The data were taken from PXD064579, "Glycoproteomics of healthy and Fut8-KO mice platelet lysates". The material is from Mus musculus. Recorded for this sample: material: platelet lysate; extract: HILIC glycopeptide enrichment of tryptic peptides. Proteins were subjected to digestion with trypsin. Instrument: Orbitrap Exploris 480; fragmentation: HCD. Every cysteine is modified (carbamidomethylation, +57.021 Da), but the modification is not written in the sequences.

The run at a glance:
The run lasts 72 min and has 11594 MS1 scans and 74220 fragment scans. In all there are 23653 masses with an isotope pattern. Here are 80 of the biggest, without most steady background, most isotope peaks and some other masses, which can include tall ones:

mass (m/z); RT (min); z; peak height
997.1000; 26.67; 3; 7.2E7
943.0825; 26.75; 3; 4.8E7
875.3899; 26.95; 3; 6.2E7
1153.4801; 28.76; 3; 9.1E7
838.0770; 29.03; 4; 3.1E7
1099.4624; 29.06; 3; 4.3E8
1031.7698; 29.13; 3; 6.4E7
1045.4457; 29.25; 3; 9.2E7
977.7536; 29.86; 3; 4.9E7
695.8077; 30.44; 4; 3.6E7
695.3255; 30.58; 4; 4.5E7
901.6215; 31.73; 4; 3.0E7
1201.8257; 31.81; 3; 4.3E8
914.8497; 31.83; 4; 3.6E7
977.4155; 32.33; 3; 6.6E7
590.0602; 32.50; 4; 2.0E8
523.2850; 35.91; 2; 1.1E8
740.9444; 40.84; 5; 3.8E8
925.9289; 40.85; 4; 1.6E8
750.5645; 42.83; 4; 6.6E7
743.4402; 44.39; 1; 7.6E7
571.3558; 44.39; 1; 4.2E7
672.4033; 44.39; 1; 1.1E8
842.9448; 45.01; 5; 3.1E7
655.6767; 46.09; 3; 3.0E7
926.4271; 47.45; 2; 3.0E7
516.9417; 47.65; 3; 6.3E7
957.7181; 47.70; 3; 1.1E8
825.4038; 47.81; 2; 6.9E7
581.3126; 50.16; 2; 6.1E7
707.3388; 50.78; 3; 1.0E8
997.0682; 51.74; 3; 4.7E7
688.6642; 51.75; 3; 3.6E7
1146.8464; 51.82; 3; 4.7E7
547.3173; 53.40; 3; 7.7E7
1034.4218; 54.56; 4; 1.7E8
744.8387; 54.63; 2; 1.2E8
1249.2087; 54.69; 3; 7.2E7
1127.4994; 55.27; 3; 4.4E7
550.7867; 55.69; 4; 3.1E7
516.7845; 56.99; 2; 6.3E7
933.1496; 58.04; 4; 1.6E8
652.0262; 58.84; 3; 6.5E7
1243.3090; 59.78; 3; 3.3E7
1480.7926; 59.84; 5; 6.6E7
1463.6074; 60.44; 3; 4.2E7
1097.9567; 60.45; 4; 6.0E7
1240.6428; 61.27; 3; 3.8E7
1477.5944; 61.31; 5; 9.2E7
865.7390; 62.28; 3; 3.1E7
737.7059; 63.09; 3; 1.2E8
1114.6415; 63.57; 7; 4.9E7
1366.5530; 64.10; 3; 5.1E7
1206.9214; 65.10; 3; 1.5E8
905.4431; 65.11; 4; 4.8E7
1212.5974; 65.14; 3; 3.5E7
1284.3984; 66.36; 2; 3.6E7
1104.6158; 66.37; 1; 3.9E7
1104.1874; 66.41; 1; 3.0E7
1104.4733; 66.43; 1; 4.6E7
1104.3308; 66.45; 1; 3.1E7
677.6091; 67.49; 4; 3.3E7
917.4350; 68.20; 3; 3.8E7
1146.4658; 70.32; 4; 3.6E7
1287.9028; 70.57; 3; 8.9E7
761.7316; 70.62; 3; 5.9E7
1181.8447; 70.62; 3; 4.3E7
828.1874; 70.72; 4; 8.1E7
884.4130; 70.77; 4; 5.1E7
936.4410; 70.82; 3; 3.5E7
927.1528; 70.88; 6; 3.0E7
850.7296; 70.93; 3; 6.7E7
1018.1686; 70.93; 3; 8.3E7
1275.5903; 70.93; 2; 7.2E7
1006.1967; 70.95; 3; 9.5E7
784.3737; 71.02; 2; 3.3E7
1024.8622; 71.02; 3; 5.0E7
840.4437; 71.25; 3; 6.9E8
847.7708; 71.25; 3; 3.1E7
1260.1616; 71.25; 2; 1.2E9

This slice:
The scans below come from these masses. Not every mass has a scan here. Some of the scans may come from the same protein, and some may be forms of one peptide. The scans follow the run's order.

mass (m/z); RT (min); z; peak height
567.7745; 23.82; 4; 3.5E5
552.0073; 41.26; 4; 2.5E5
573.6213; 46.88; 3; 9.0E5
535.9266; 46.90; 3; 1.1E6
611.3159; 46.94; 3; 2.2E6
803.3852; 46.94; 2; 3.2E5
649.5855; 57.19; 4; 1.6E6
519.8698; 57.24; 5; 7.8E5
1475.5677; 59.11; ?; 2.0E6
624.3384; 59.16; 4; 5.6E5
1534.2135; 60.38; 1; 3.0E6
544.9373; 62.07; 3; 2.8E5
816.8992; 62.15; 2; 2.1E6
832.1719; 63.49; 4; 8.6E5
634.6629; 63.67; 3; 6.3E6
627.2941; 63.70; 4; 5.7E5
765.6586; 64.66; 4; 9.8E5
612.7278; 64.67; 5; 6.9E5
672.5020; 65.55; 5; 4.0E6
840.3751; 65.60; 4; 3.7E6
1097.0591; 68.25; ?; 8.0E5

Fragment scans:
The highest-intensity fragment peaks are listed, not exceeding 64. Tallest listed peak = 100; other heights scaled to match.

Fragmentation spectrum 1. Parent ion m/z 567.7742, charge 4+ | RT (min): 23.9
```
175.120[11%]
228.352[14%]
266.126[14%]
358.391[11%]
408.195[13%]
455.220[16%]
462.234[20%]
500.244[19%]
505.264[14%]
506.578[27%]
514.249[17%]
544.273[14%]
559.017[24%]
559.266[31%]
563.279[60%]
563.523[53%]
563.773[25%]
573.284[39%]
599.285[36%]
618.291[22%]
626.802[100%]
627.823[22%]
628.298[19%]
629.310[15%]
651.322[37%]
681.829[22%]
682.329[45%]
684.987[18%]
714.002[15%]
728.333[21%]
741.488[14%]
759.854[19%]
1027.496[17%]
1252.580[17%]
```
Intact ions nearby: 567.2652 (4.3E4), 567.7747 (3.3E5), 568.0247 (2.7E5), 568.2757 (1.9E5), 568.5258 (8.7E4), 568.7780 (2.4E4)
Matched peaks:
| m/z | ion |
|---|---|
| 175.120 | y1 |
| 266.126 | HQ internal |
| 462.234 | y4 |
| 506.578 | y13+++ |
| 514.249 | y9++ |
| 544.273 | y14+++ |
| 563.279 | parent-H2O++++ |
| 563.523 | parent-NH3++++ |
| 563.773 | parent-NH3++++ isotope |
| 573.284 | y15+++ |
| 599.285 | y5 |
| 618.291 | y11-NH3++ |
| 626.802 | y11++ |
| 651.322 | y17+++ |
| 681.829 | y12-H2O++ |
| 682.329 | y12-NH3++ |
| 684.987 | y18+++ |
| 714.002 | y19+++ |
| 728.333 | y6 |
| 1027.496 | y9 |
| 1252.580 | y11 |
Match: QSTAYSLHQPQGNKEHGTER
Estimated confidence: 0.99
Source protein: Arf-GAP with SH3 domain, ANK repeat and PH domain-containing protein 2 (Asap2, Q7SIG6)

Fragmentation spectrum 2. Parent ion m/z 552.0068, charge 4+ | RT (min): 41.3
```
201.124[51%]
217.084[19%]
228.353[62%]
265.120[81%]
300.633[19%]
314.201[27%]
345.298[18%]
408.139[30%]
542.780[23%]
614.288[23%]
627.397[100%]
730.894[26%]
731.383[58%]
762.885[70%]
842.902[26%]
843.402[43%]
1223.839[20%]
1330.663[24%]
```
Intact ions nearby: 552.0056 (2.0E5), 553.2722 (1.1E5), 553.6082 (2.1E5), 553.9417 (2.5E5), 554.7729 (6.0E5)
Matched peaks:
| m/z | ion |
|---|---|
| 265.120 | a2 |
| 314.201 | y5++ |
| 408.139 | b3 |
| 542.780 | y9-H2O++ |
| 627.397 | y5 |
| 762.885 | y13++ |
| 842.902 | y14++ |
| 843.402 | y14++ isotope |
Match: YEDICPSTHNM[Oxidation]DVPNIKR
Estimated confidence: 0.60
Source protein: Eukaryotic translation initiation factor 5A-1 (Eif5a, P63242) (or a close relative), if the peptide is right

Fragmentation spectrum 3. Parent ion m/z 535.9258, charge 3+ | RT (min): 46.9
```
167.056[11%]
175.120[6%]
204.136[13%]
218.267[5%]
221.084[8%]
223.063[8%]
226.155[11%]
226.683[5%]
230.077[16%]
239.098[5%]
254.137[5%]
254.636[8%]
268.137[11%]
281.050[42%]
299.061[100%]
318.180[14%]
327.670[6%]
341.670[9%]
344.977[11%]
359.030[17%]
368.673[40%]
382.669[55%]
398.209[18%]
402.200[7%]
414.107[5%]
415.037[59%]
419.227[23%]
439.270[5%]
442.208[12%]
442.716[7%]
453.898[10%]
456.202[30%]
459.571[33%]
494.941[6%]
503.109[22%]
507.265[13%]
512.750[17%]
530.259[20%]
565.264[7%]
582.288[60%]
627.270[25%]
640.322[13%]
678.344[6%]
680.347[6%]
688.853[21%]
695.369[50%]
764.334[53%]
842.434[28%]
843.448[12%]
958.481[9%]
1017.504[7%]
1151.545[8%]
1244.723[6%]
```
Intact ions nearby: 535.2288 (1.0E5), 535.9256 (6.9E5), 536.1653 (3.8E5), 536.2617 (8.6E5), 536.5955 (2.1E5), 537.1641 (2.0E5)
Matched peaks:
| m/z | ion |
|---|---|
| 204.136 | y2 |
| 226.155 | PK internal |
| 230.077 | b3 |
| 318.180 | y3 |
| 382.669 | b8++ |
| 402.200 | y4-NH3 |
| 419.227 | y4 |
| 456.202 | b9++ |
| 459.571 | y12+++ |
| 512.750 | b10++ |
| 530.259 | parent-NH3+++ |
| 565.264 | y5-NH3 |
| 582.288 | y5 |
| 627.270 | b7 |
| 640.322 | y11++ |
| 678.344 | y6-NH3 |
| 680.347 | y12-NH3++ |
| 688.853 | y12++ |
| 695.369 | y6 |
| 764.334 | b8 |
| 842.434 | y7 |
| 1151.545 | y10 |
Match: GGDPKGDHFLYTNGK
Estimated confidence: 0.99
Source protein: WD repeat-containing protein 1 (Wdr1, O88342)

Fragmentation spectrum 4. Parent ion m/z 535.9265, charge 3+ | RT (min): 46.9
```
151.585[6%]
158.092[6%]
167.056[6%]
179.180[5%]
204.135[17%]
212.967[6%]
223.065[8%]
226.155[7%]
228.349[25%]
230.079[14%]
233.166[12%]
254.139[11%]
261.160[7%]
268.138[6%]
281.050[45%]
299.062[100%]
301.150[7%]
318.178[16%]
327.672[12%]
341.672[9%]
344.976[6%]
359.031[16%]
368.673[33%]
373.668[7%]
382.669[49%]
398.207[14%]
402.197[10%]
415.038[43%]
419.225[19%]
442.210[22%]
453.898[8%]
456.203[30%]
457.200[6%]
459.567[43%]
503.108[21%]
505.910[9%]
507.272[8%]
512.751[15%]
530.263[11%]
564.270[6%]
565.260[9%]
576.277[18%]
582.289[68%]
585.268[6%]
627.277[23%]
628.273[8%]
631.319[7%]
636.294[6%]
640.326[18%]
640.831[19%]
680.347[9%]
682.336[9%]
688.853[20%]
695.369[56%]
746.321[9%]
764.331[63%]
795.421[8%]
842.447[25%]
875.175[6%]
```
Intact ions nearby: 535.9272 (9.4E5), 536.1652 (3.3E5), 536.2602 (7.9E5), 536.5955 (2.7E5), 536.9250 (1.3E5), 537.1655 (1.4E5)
The same precursor as scan 3 and at about the same time. Recurring here: that scan's y3, y4, y5, y6, y7, y11++, y12++ and y12+++.
Matched peaks:
| m/z | ion |
|---|---|
| 204.135 | y2 |
| 226.155 | PK internal |
| 230.079 | b3 |
| 233.166 | FL-CO internal |
| 261.160 | FL internal |
| 301.150 | y3-NH3 |
| 318.178 | y3 |
| 373.668 | b8-H2O++ |
| 382.669 | b8++ |
| 402.197 | y4-NH3 |
| 419.225 | y4 |
| 456.203 | b9++ |
| 459.567 | y12+++ |
| 512.751 | b10++ |
| 564.270 | y5-H2O |
| 565.260 | y5-NH3 |
| 576.277 | y10++ |
| 582.289 | y5 |
| 585.268 | b11-H2O++ |
| 627.277 | b7 |
| 631.319 | y11-H2O++ |
| 636.294 | b12-NH3++ |
| 640.326 | y11++ |
| 640.831 | y11++ isotope |
| 680.347 | y12-NH3++ |
| 682.336 | PKGDHF internal |
| 688.853 | y12++ |
| 695.369 | y6 |
| 746.321 | b8-H2O |
| 764.331 | b8 |
| 842.447 | y7 |
Match: GGDPKGDHFLYTNGK
Estimated confidence: 0.99
Source protein: WD repeat-containing protein 1 (Wdr1, O88342)

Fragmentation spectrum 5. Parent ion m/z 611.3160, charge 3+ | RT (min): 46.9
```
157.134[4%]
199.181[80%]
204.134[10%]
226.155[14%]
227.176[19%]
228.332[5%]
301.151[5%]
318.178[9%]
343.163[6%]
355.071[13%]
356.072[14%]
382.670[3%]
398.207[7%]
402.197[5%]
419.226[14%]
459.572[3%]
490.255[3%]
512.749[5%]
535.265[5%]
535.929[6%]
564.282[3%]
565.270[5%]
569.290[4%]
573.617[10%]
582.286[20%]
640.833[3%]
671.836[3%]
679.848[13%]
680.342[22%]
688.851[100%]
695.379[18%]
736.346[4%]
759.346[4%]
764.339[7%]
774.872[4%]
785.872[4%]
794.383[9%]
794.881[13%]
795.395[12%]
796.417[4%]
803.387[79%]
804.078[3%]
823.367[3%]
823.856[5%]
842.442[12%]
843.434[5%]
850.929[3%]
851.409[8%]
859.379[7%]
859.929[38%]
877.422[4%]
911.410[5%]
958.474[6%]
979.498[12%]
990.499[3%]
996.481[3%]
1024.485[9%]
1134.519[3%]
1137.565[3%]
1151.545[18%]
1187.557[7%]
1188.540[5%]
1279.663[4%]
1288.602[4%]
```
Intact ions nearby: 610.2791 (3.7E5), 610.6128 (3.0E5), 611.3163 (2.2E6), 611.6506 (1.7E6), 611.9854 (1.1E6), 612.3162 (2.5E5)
Against scan 4, this peptide measures about 226.17 Da heavier. Shared peaks include that scan's y2, y3, y4, y5, y6, y7 and y12++. Moved by the same mass, divided by the ion's charge: that scan's b8 to 990.499 (b10 here), b9++ to 569.290 (b11++ here).
Matched peaks:
| m/z | ion |
|---|---|
| 199.181 | a2 |
| 204.134 | y2 |
| 226.155 | PK internal |
| 227.176 | b2 |
| 301.151 | y3-NH3 |
| 318.178 | y3 |
| 343.163 | LGGD internal |
| 398.207 | GDPK internal |
| 402.197 | y4-NH3 |
| 419.226 | y4 |
| 490.255 | y8++ |
| 535.265 | PKGDH internal |
| 535.929 | y15+++ |
| 564.282 | y5-H2O |
| 565.270 | y5-NH3 |
| 569.290 | b11++ |
| 582.286 | y5 |
| 679.848 | y12-H2O++ |
| 680.342 | y12-NH3++ |
| 688.851 | y12++ |
| 695.379 | y6 |
| 774.872 | y14++ |
| 794.383 | y15-H2O++ |
| 794.881 | y15-NH3++ |
| 803.387 | y15++ |
| 842.442 | y7 |
| 850.929 | y16-H2O++ |
| 851.409 | y16-NH3++ |
| 859.929 | y16++ |
| 979.498 | y8 |
| 990.499 | b10 |
| 1134.519 | y10-NH3 |
| 1137.565 | b11 |
| 1151.545 | y10 |
| 1279.663 | y11 |
Match: ILGGDPKGDHFLYTNGK
Estimated confidence: 0.99
Source protein: WD repeat-containing protein 1 (Wdr1, O88342)

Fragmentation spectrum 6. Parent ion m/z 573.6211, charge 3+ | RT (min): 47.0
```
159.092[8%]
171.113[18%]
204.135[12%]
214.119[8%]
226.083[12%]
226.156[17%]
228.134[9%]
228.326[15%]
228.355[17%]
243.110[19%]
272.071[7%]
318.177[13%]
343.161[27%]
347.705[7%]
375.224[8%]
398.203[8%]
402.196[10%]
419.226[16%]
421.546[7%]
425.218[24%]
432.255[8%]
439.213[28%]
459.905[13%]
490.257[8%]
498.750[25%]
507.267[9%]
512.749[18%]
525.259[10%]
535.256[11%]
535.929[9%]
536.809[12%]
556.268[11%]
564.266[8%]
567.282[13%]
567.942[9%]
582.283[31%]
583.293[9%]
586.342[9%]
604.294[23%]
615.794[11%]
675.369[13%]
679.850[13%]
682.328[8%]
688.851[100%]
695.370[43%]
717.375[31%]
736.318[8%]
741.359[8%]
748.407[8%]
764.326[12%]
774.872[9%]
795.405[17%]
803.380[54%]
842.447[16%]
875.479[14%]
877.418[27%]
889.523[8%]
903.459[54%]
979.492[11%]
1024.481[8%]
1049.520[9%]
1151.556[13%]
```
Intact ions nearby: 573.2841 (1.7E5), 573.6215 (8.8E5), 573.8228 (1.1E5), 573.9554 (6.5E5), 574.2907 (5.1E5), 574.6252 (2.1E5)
Compared with scan 4, this peptide measures about 113.08 Da heavier. The two peak together, so the shorter may have broken off the longer in the ion source. The peaks in common include that scan's y2, y3, y4, y5, y6, y7 and y12++. Shifted by that mass, divided by the ion's charge: that scan's b3 to 343.161 (b4 here), b8 to 877.418 (b9 here), b8++ to 439.213 (b9++ here), b9++ to 512.749 (b10++ here).
Matched peaks:
| m/z | ion |
|---|---|
| 171.113 | b2 |
| 204.135 | y2 |
| 226.156 | PK internal |
| 228.134 | b3 |
| 318.177 | y3 |
| 343.161 | b4 |
| 398.203 | GDPK internal |
| 402.196 | y4-NH3 |
| 419.226 | y4 |
| 439.213 | b9++ |
| 490.257 | y8++ |
| 512.749 | b10++ |
| 535.929 | y15+++ |
| 564.266 | y5-H2O |
| 567.282 | y10-H2O++ |
| 567.942 | parent-NH3+++ |
| 582.283 | y5 |
| 679.850 | y12-H2O++ |
| 682.328 | PKGDHF internal |
| 688.851 | y12++ |
| 695.370 | y6 |
| 774.872 | y14++ |
| 803.380 | y15++ |
| 842.447 | y7 |
| 877.418 | b9 |
| 979.492 | y8 |
| 1024.481 | b10 |
| 1151.556 | y10 |
Match: LGGDPKGDHFLYTNGK
Estimated confidence: 0.99
Source protein: WD repeat-containing protein 1 (Wdr1, O88342)

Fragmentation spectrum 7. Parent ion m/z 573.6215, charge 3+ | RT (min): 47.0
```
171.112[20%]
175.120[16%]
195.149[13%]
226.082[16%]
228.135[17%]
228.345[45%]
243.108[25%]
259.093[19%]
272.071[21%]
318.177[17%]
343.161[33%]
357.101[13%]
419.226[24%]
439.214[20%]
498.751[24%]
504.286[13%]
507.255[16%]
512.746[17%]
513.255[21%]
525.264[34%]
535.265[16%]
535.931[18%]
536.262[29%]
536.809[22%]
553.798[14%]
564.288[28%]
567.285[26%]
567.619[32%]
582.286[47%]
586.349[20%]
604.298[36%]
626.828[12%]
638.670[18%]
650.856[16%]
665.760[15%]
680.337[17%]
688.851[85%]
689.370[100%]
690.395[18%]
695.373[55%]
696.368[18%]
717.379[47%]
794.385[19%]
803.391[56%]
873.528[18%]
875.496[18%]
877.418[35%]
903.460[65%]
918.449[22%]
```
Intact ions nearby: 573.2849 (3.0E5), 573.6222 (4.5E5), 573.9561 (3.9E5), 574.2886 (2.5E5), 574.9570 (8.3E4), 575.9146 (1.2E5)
Same precursor as scan 6 and at about the same time. Recurring here: that scan's b10++, y3, y4, y5, y6, y12++, y15++ and y15+++.
Matched peaks:
| m/z | ion |
|---|---|
| 171.112 | b2 |
| 228.135 | b3 |
| 318.177 | y3 |
| 343.161 | b4 |
| 419.226 | y4 |
| 439.214 | b9++ |
| 512.746 | b10++ |
| 535.265 | PKGDH internal |
| 535.931 | y15+++ |
| 536.262 | y15+++ isotope |
| 567.619 | parent-H2O+++ |
| 582.286 | y5 |
| 680.337 | y12-NH3++ |
| 688.851 | y12++ |
| 695.373 | y6 |
| 794.385 | y15-H2O++ |
| 803.391 | y15++ |
| 877.418 | b9 |
Match: LGGDPKGDHFLYTNGK
Estimated confidence: 0.99
Source protein: WD repeat-containing protein 1 (Wdr1, O88342)

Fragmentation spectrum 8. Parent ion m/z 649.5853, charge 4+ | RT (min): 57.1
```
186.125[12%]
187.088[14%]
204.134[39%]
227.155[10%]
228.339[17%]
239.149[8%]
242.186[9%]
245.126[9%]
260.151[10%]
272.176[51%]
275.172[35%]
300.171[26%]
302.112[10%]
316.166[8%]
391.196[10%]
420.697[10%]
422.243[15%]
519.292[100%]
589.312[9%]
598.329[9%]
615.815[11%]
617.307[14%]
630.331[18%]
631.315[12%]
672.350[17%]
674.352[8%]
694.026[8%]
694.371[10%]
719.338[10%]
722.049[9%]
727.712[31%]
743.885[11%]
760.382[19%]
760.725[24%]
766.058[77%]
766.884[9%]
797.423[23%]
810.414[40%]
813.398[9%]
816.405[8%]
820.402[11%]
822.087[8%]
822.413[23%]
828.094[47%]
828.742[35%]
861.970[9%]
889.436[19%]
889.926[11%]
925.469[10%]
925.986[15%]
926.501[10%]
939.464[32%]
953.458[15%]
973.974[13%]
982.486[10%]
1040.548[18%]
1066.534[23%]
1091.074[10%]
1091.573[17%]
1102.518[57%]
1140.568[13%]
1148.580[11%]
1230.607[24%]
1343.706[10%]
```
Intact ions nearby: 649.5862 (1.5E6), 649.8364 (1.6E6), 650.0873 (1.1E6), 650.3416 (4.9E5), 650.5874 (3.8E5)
Matched peaks:
| m/z | ion |
|---|---|
| 186.125 | y2-H2O |
| 204.134 | y2 |
| 242.186 | LK internal |
| 260.151 | y5++ |
| 272.176 | a2 |
| 275.172 | y3 |
| 300.171 | b2 |
| 302.112 | WD internal |
| 316.166 | PFA internal |
| 422.243 | y4 |
| 519.292 | y5 |
| 615.815 | y10++ |
| 630.331 | y6-NH3 |
| 672.350 | y11++ |
| 674.352 | b11-H2O++ |
| 694.026 | y17+++ |
| 727.712 | y18+++ |
| 766.058 | y19+++ |
| 797.423 | y13++ |
| 810.414 | y7 |
| 828.094 | y20+++ |
| 925.986 | y15++ |
| 939.464 | y8 |
| 1040.548 | y17++ |
| 1091.074 | y18++ |
| 1091.573 | y18++ isotope |
| 1102.518 | y9 |
| 1148.580 | y19++ |
| 1230.607 | y10 |
| 1343.706 | y11 |
Match: IWDTTQKEHLLKYEYQPFAGK
Estimated confidence: 0.99
Source protein: WD repeat-containing protein 1 (Wdr1, O88342)

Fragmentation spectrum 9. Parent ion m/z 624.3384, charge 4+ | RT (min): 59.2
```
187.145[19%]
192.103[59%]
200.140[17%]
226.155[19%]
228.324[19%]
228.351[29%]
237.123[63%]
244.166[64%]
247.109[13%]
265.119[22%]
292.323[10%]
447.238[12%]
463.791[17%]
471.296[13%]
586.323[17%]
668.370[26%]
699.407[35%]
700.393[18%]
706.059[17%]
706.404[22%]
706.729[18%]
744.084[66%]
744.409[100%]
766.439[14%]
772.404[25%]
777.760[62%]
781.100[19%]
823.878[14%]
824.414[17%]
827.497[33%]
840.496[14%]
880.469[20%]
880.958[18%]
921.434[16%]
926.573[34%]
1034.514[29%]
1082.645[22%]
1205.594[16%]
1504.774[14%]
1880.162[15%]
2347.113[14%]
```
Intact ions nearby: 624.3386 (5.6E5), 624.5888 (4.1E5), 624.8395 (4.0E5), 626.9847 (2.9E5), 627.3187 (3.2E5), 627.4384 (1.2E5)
Matched peaks:
| m/z | ion |
|---|---|
| 226.155 | y2-H2O |
| 237.123 | a2 |
| 244.166 | y2 |
| 247.109 | b2-H2O |
| 265.119 | b2 |
| 463.791 | y8++ |
| 471.296 | y4 |
| 586.323 | y5 |
| 668.370 | y18+++ |
| 699.407 | y6 |
| 706.059 | y19+++ |
| 744.084 | y20+++ |
| 777.760 | y21+++ |
| 827.497 | y7 |
| 926.573 | y8 |
| 1082.645 | y10 |
Match: YTNLTLRDYSGQGVVKLDVQPK
Estimated confidence: 0.99
Source protein: WD repeat-containing protein 1 (Wdr1, O88342)

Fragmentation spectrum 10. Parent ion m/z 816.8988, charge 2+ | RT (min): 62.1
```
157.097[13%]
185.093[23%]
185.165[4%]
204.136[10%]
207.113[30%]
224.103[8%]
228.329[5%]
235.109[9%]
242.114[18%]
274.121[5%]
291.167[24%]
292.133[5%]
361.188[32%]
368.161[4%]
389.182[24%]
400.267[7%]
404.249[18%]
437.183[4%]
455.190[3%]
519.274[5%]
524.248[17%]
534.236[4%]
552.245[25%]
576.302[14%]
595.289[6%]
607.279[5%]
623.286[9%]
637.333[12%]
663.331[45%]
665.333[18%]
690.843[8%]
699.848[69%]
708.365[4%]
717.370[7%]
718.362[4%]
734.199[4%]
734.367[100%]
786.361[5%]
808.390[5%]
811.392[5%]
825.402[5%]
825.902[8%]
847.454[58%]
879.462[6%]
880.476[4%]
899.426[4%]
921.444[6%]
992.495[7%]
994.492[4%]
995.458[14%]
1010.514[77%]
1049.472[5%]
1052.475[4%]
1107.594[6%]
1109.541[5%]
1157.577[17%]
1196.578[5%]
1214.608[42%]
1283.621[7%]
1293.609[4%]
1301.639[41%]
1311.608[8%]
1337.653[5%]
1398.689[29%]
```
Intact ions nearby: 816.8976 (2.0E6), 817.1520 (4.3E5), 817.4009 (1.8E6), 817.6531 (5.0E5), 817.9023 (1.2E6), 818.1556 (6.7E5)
Matched peaks:
| m/z | ion |
|---|---|
| 157.097 | PS-CO internal |
| 185.093 | PS internal |
| 204.136 | y2 |
| 207.113 | a2 |
| 224.103 | PSG-H2O internal |
| 235.109 | b2 |
| 242.114 | PSG internal |
| 291.167 | y3 |
| 368.161 | GFY internal |
| 389.182 | PSGF internal |
| 404.249 | y4 |
| 455.190 | SGFY internal |
| 519.274 | y5 |
| 552.245 | PSGFY internal |
| 576.302 | y6 |
| 595.289 | a6 |
| 623.286 | b6 |
| 663.331 | y7 |
| 665.333 | PSGFYI internal |
| 690.843 | y14-H2O++ |
| 699.848 | y14++ |
| 734.367 | y8 |
| 786.361 | b7 |
| 808.390 | parent-NH3++ |
| 847.454 | y9 |
| 899.426 | b8 |
| 992.495 | y10-H2O |
| 1010.514 | y10 |
| 1157.577 | y11 |
| 1196.578 | y12-H2O |
| 1214.608 | y12 |
| 1283.621 | y13-H2O |
| 1301.639 | y13 |
| 1398.689 | y14 |
Match: YAPSGFYIASGDISGK
Estimated confidence: 0.99
Source protein: WD repeat-containing protein 1 (Wdr1, O88342)

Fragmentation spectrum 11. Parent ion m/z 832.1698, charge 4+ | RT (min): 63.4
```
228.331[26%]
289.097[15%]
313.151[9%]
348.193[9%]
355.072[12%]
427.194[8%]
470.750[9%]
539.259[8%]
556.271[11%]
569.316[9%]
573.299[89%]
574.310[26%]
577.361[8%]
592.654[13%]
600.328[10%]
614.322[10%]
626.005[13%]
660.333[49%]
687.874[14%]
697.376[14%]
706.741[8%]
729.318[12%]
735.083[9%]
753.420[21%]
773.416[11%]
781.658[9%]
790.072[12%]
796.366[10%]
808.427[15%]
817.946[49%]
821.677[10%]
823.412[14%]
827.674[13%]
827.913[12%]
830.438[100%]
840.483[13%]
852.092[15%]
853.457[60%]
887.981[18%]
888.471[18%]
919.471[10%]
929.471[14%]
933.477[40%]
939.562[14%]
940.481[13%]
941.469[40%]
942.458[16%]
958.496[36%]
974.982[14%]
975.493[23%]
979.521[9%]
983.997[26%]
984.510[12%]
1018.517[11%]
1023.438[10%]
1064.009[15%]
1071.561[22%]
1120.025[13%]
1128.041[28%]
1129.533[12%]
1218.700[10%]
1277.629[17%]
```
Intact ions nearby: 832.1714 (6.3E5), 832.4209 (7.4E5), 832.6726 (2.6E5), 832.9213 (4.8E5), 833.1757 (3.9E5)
Matched peaks:
| m/z | ion |
|---|---|
| 289.097 | CQ internal |
| 313.151 | SPQ internal |
| 348.193 | y3 |
| 427.194 | SPQN internal |
| 470.750 | y9-H2O++ |
| 556.271 | y5-NH3 |
| 569.316 | b17+++ |
| 573.299 | y5 |
| 600.328 | y11++ |
| 614.322 | b6 |
| 660.333 | y6 |
| 687.874 | b14-H2O++ |
| 753.420 | b15++ |
| 773.416 | y7 |
| 790.072 | b22+++ |
| 796.366 | y22+++ |
| 817.946 | b16++ |
| 827.674 | parent-H2O++++ |
| 827.913 | parent-NH3++++ |
| 830.438 | y8 |
| 840.483 | b8 |
| 853.457 | b17++ |
| 933.477 | b18++ |
| 939.562 | b9 |
| 940.481 | y9-H2O |
| 941.469 | y9-NH3 |
| 958.496 | y9 |
| 974.982 | b19-H2O++ |
| 975.493 | b19-NH3++ |
| 983.997 | b19++ |
| 1018.517 | y28+++ |
| 1064.009 | b20++ |
| 1071.561 | y10 |
| 1128.041 | b21++ |
| 1218.700 | b12 |
Match: SKGNNILIVAHASSLEACTCQLQGLSPQNSK
Estimated confidence: 0.99
Source protein: Ubiquitin-associated and SH3 domain-containing protein B (Ubash3b, Q8BGG7)

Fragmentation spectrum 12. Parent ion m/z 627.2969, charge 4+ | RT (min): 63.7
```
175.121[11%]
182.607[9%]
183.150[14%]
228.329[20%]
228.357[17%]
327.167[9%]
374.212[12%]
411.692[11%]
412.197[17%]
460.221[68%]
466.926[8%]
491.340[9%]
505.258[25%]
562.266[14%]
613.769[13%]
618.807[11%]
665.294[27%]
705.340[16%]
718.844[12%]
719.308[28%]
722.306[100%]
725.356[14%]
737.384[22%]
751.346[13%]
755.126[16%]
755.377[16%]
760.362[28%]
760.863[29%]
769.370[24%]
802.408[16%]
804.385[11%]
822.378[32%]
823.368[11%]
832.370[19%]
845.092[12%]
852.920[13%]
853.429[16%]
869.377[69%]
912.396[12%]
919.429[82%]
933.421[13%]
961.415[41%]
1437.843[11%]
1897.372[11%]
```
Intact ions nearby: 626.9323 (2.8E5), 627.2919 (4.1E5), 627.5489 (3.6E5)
Matched peaks:
| m/z | ion |
|---|---|
| 175.121 | y1 |
| 374.212 | y3 |
| 505.258 | b5 |
| 613.769 | b11++ |
| 665.294 | y5 |
| 718.844 | b13++ |
| 722.306 | y6 |
| 760.362 | b14-H2O++ |
| 760.863 | b14-NH3++ |
| 769.370 | b14++ |
| 852.920 | y15-H2O++ |
| 853.429 | y15-H2O++ isotope |
| 869.377 | y7 |
| 912.396 | b8 |
Match: SGGFRDYEKDAPITVFGCMQAR via the M+1 peak
Estimated confidence: 0.90
Source protein: Ubiquitin-associated and SH3 domain-containing protein B (Ubash3b, Q8BGG7)

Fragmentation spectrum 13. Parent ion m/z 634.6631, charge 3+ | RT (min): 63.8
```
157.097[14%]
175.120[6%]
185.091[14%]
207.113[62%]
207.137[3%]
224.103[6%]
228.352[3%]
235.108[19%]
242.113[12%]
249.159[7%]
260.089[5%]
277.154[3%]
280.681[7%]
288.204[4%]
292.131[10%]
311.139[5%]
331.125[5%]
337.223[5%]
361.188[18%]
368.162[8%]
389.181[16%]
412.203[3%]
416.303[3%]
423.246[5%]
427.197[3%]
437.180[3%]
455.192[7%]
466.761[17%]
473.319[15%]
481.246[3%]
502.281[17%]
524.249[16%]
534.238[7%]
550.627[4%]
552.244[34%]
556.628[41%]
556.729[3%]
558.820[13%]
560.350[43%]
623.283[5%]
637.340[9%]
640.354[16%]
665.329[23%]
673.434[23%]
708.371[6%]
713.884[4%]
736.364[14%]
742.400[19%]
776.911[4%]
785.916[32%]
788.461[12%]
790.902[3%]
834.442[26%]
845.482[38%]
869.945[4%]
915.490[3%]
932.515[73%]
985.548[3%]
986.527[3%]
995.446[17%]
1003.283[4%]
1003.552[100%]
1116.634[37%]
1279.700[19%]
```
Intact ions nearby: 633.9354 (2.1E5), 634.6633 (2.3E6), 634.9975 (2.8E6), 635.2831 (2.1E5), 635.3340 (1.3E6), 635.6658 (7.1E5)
Against scan 10, this peptide measures about 269.18 Da heavier. The peaks in common include that scan's b2 and b6. Shifted by that mass: scan 10's y2 to 473.319 (y4 here), y3 to 560.350 (y5 here), y4 to 673.434 (y6 here), y5 to 788.461 (y7 here), y6 to 845.482 (y8 here).
Matched peaks:
| m/z | ion |
|---|---|
| 157.097 | PS-CO internal |
| 175.120 | y1 |
| 185.091 | PS internal |
| 207.113 | a2 |
| 224.103 | PSG-H2O internal |
| 235.108 | b2 |
| 242.113 | PSG internal |
| 249.159 | YI-CO internal |
| 260.089 | SGD internal |
| 277.154 | YI internal |
| 280.681 | y5++ |
| 288.204 | y2 |
| 292.131 | SGF internal |
| 311.139 | FY internal |
| 331.125 | ASGD internal |
| 337.223 | y6++ |
| 368.162 | GFY internal |
| 389.181 | PSGF internal |
| 416.303 | y3 |
| 423.246 | y8++ |
| 455.192 | SGFY internal |
| 466.761 | y9++ |
| 473.319 | y4 |
| 481.246 | GFYI internal |
| 502.281 | y10++ |
| 552.244 | PSGFY internal |
| 556.628 | y16+++ |
| 558.820 | y11++ |
| 560.350 | y5 |
| 623.283 | b6 |
| 640.354 | y12++ |
| 665.329 | PSGFYI internal |
| 673.434 | y6 |
| 713.884 | y13++ |
| 742.400 | y14++ |
| 776.911 | y15-H2O++ |
| 785.916 | y15++ |
| 788.461 | y7 |
| 834.442 | y16++ |
| 845.482 | y8 |
| 915.490 | y9-NH3 |
| 932.515 | y9 |
| 985.548 | y10-H2O |
| 986.527 | y10-NH3 |
| 1003.552 | y10 |
| 1116.634 | y11 |
| 1279.700 | y12 |
Match: YAPSGFYIASGDISGKLR
Estimated confidence: 0.99
Source protein: WD repeat-containing protein 1 (Wdr1, O88342)

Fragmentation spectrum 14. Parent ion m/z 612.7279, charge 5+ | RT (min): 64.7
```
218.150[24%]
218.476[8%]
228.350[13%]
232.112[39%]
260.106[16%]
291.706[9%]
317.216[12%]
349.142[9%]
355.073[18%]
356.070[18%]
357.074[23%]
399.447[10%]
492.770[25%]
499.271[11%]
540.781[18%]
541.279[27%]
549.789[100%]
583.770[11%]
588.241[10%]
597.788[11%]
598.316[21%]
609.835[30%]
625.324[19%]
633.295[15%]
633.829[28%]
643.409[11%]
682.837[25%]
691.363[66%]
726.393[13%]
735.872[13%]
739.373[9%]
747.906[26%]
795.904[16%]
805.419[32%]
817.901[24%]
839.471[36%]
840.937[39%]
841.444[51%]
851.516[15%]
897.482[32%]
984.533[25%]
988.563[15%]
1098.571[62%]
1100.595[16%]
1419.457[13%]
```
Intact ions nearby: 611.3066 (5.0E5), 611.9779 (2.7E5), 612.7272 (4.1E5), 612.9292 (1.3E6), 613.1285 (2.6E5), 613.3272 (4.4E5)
Matched peaks:
| m/z | ion |
|---|---|
| 218.150 | y2 |
| 232.112 | a2 |
| 260.106 | b2 |
| 317.216 | y3 |
| 492.770 | b8++ |
| 540.781 | b9-H2O++ |
| 541.279 | b9-NH3++ |
| 549.789 | b9++ |
| 598.316 | b10++ |
| 609.835 | y11++ |
| 625.324 | b11-NH3++ |
| 633.829 | b11++ |
| 643.409 | y6 |
| 691.363 | y12++ |
| 747.906 | y13++ |
| 805.419 | y14++ |
| 840.937 | y15++ |
| 841.444 | y15++ isotope |
| 851.516 | y8 |
| 897.482 | y16++ |
| 984.533 | b8 |
| 988.563 | y9 |
| 1098.571 | b9 |
| 1100.595 | y10-NH3 |
Match: CVILRNIDNPAIADIYTEHAHQVVVAK
Estimated confidence: 0.99
Source protein: WD repeat-containing protein 1 (Wdr1, O88342)

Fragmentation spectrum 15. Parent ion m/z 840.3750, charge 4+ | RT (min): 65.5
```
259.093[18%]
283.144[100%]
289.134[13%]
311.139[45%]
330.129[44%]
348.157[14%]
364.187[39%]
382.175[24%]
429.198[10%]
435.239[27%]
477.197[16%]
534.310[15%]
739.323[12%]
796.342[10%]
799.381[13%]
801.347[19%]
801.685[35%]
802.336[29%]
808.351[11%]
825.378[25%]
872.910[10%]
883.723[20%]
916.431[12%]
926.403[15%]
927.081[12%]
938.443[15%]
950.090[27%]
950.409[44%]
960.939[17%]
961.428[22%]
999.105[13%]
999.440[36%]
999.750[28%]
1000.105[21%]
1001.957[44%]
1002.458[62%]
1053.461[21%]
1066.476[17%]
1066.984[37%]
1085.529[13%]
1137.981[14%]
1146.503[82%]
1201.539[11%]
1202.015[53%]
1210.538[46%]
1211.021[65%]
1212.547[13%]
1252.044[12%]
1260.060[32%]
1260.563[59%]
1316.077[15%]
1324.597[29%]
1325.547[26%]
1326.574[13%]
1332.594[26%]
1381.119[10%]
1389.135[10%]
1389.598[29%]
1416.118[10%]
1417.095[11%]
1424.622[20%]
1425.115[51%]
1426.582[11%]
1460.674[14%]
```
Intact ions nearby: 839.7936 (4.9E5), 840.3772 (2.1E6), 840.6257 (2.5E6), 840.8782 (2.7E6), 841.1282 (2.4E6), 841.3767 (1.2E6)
Matched peaks:
| m/z | ion |
|---|---|
| 259.093 | EE internal |
| 283.144 | YF-CO internal |
| 289.134 | CK internal |
| 311.139 | YF internal |
| 330.129 | AEE internal |
| 348.157 | FAE internal |
| 364.187 | b3 |
| 382.175 | YFA internal |
| 429.198 | AEEV internal |
| 435.239 | y3 |
| 477.197 | FAEE internal |
| 534.310 | y4 |
| 799.381 | y12++ |
| 808.351 | y6-NH3 |
| 825.378 | y6 |
| 872.910 | y13++ |
| 916.431 | y14++ |
| 926.403 | y22+++ |
| 950.090 | y23+++ |
| 999.105 | y24+++ |
| 999.440 | y24+++ isotope |
| 1001.957 | y16++ |
| 1002.458 | y16++ isotope |
| 1053.461 | y25+++ |
| 1066.476 | y17++ |
| 1066.984 | y17++ isotope |
| 1085.529 | y8 |
| 1137.981 | y18-NH3++ |
| 1146.503 | y18++ |
| 1201.539 | y19-H2O++ |
| 1202.015 | b20-H2O++ |
| 1210.538 | y19++ |
| 1211.021 | b20++ |
| 1260.060 | y20++ |
| 1260.563 | y20++ isotope |
| 1316.077 | y21-NH3++ |
| 1324.597 | y21++ |
| 1332.594 | y10 |
| 1416.118 | y23-NH3++ |
| 1424.622 | y23++ |
| 1425.115 | y23++ isotope |
| 1460.674 | y11 |
Match: TVYFAEEVQCEGNSFHKSCFLCMVCKK
Estimated confidence: 0.99
Source protein: Cysteine and glycine-rich protein 1 (Csrp1, P97315)

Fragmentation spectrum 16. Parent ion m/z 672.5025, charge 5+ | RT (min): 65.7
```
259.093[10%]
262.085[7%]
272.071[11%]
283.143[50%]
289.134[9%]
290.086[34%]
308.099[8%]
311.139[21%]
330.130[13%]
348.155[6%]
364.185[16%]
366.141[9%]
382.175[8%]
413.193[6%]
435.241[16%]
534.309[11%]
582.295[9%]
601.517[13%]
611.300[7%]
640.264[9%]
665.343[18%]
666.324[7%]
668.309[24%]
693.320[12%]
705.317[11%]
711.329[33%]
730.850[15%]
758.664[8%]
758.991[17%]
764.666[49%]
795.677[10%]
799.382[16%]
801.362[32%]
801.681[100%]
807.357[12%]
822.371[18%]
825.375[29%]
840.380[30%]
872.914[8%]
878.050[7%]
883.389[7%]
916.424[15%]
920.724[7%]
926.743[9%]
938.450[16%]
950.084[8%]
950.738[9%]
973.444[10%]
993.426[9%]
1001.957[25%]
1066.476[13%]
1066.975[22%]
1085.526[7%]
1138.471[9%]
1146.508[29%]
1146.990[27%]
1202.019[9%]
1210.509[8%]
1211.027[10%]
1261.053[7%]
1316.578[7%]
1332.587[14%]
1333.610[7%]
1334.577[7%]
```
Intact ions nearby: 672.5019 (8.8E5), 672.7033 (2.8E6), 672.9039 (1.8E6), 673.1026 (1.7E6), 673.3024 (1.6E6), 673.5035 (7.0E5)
The same neutral mass as scan 15, in a different charge state and at about the same time. Shared peaks include scan 15's y10, y12++, y13++, y14++, y16++, y17++, y18++ and y23+++.
Matched peaks:
| m/z | ion |
|---|---|
| 259.093 | EE internal |
| 283.143 | YF-CO internal |
| 289.134 | CK internal |
| 311.139 | YF internal |
| 330.130 | AEE internal |
| 348.155 | FAE internal |
| 364.185 | b3 |
| 382.175 | YFA internal |
| 413.193 | y6++ |
| 435.241 | y3 |
| 534.309 | y4 |
| 582.295 | b5 |
| 665.343 | y5 |
| 668.309 | y16+++ |
| 693.320 | b6-H2O |
| 705.317 | b18+++ |
| 711.329 | b6 |
| 730.850 | y11++ |
| 758.664 | b19+++ |
| 764.666 | y18+++ |
| 799.382 | y12++ |
| 807.357 | y19+++ |
| 822.371 | b7-H2O |
| 825.375 | y6 |
| 840.380 | b7 |
| 872.914 | y13++ |
| 883.389 | y21+++ |
| 916.424 | y14++ |
| 938.450 | y7 |
| 950.084 | y23+++ |
| 973.444 | y15++ |
| 1001.957 | y16++ |
| 1066.476 | y17++ |
| 1066.975 | y17++ isotope |
| 1085.526 | y8 |
| 1146.508 | y18++ |
| 1202.019 | b20-H2O++ |
| 1210.509 | y19++ |
| 1211.027 | b20++ |
| 1332.587 | y10 |
Match: TVYFAEEVQCEGNSFHKSCFLCMVCKK
Estimated confidence: 0.99
Source protein: Cysteine and glycine-rich protein 1 (Csrp1, P97315)

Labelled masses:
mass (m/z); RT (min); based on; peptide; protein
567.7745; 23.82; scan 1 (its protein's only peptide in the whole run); QSTAYSLHQPQGNKEHGTER; Asap2 (rests on one peptide)
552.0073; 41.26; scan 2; YEDICPSTHNM[Oxidation]DVPNIKR (uncertain); Eif5a (or a close relative), if the peptide is right
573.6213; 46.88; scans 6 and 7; LGGDPKGDHFLYTNGK; Wdr1
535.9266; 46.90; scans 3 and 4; GGDPKGDHFLYTNGK; Wdr1
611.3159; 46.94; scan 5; ILGGDPKGDHFLYTNGK; Wdr1
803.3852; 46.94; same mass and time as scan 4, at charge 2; GGDPKGDHFLYTNGK; Wdr1
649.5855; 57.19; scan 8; IWDTTQKEHLLKYEYQPFAGK; Wdr1
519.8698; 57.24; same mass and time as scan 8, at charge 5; IWDTTQKEHLLKYEYQPFAGK; Wdr1
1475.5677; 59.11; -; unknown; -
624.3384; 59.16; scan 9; YTNLTLRDYSGQGVVKLDVQPK; Wdr1
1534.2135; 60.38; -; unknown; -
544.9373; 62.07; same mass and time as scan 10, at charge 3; YAPSGFYIASGDISGK; Wdr1
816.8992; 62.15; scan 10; YAPSGFYIASGDISGK; Wdr1
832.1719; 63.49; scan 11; SKGNNILIVAHASSLEACTCQLQGLSPQNSK; Ubash3b
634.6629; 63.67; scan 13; YAPSGFYIASGDISGKLR; Wdr1
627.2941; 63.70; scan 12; SGGFRDYEKDAPITVFGCMQAR via the M+1 peak; Ubash3b
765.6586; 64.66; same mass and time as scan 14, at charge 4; CVILRNIDNPAIADIYTEHAHQVVVAK; Wdr1
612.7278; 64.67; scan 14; CVILRNIDNPAIADIYTEHAHQVVVAK; Wdr1
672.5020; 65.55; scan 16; TVYFAEEVQCEGNSFHKSCFLCMVCKK; Csrp1
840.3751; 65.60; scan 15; TVYFAEEVQCEGNSFHKSCFLCMVCKK; Csrp1
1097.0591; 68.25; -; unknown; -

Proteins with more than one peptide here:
- Scans 3, 4, 5, 6, 7, 8, 9, 10, 13 and 14: 8 peptides of WD repeat-containing protein 1 (Wdr1, O88342). These scans cover residues 22-104 and 390-411 of its 606 residues.
- Scans 11 and 12: 2 peptides of Ubiquitin-associated and SH3 domain-containing protein B (Ubash3b, Q8BGG7). These scans cover residues 418-439 and 555-585 of its 638 residues.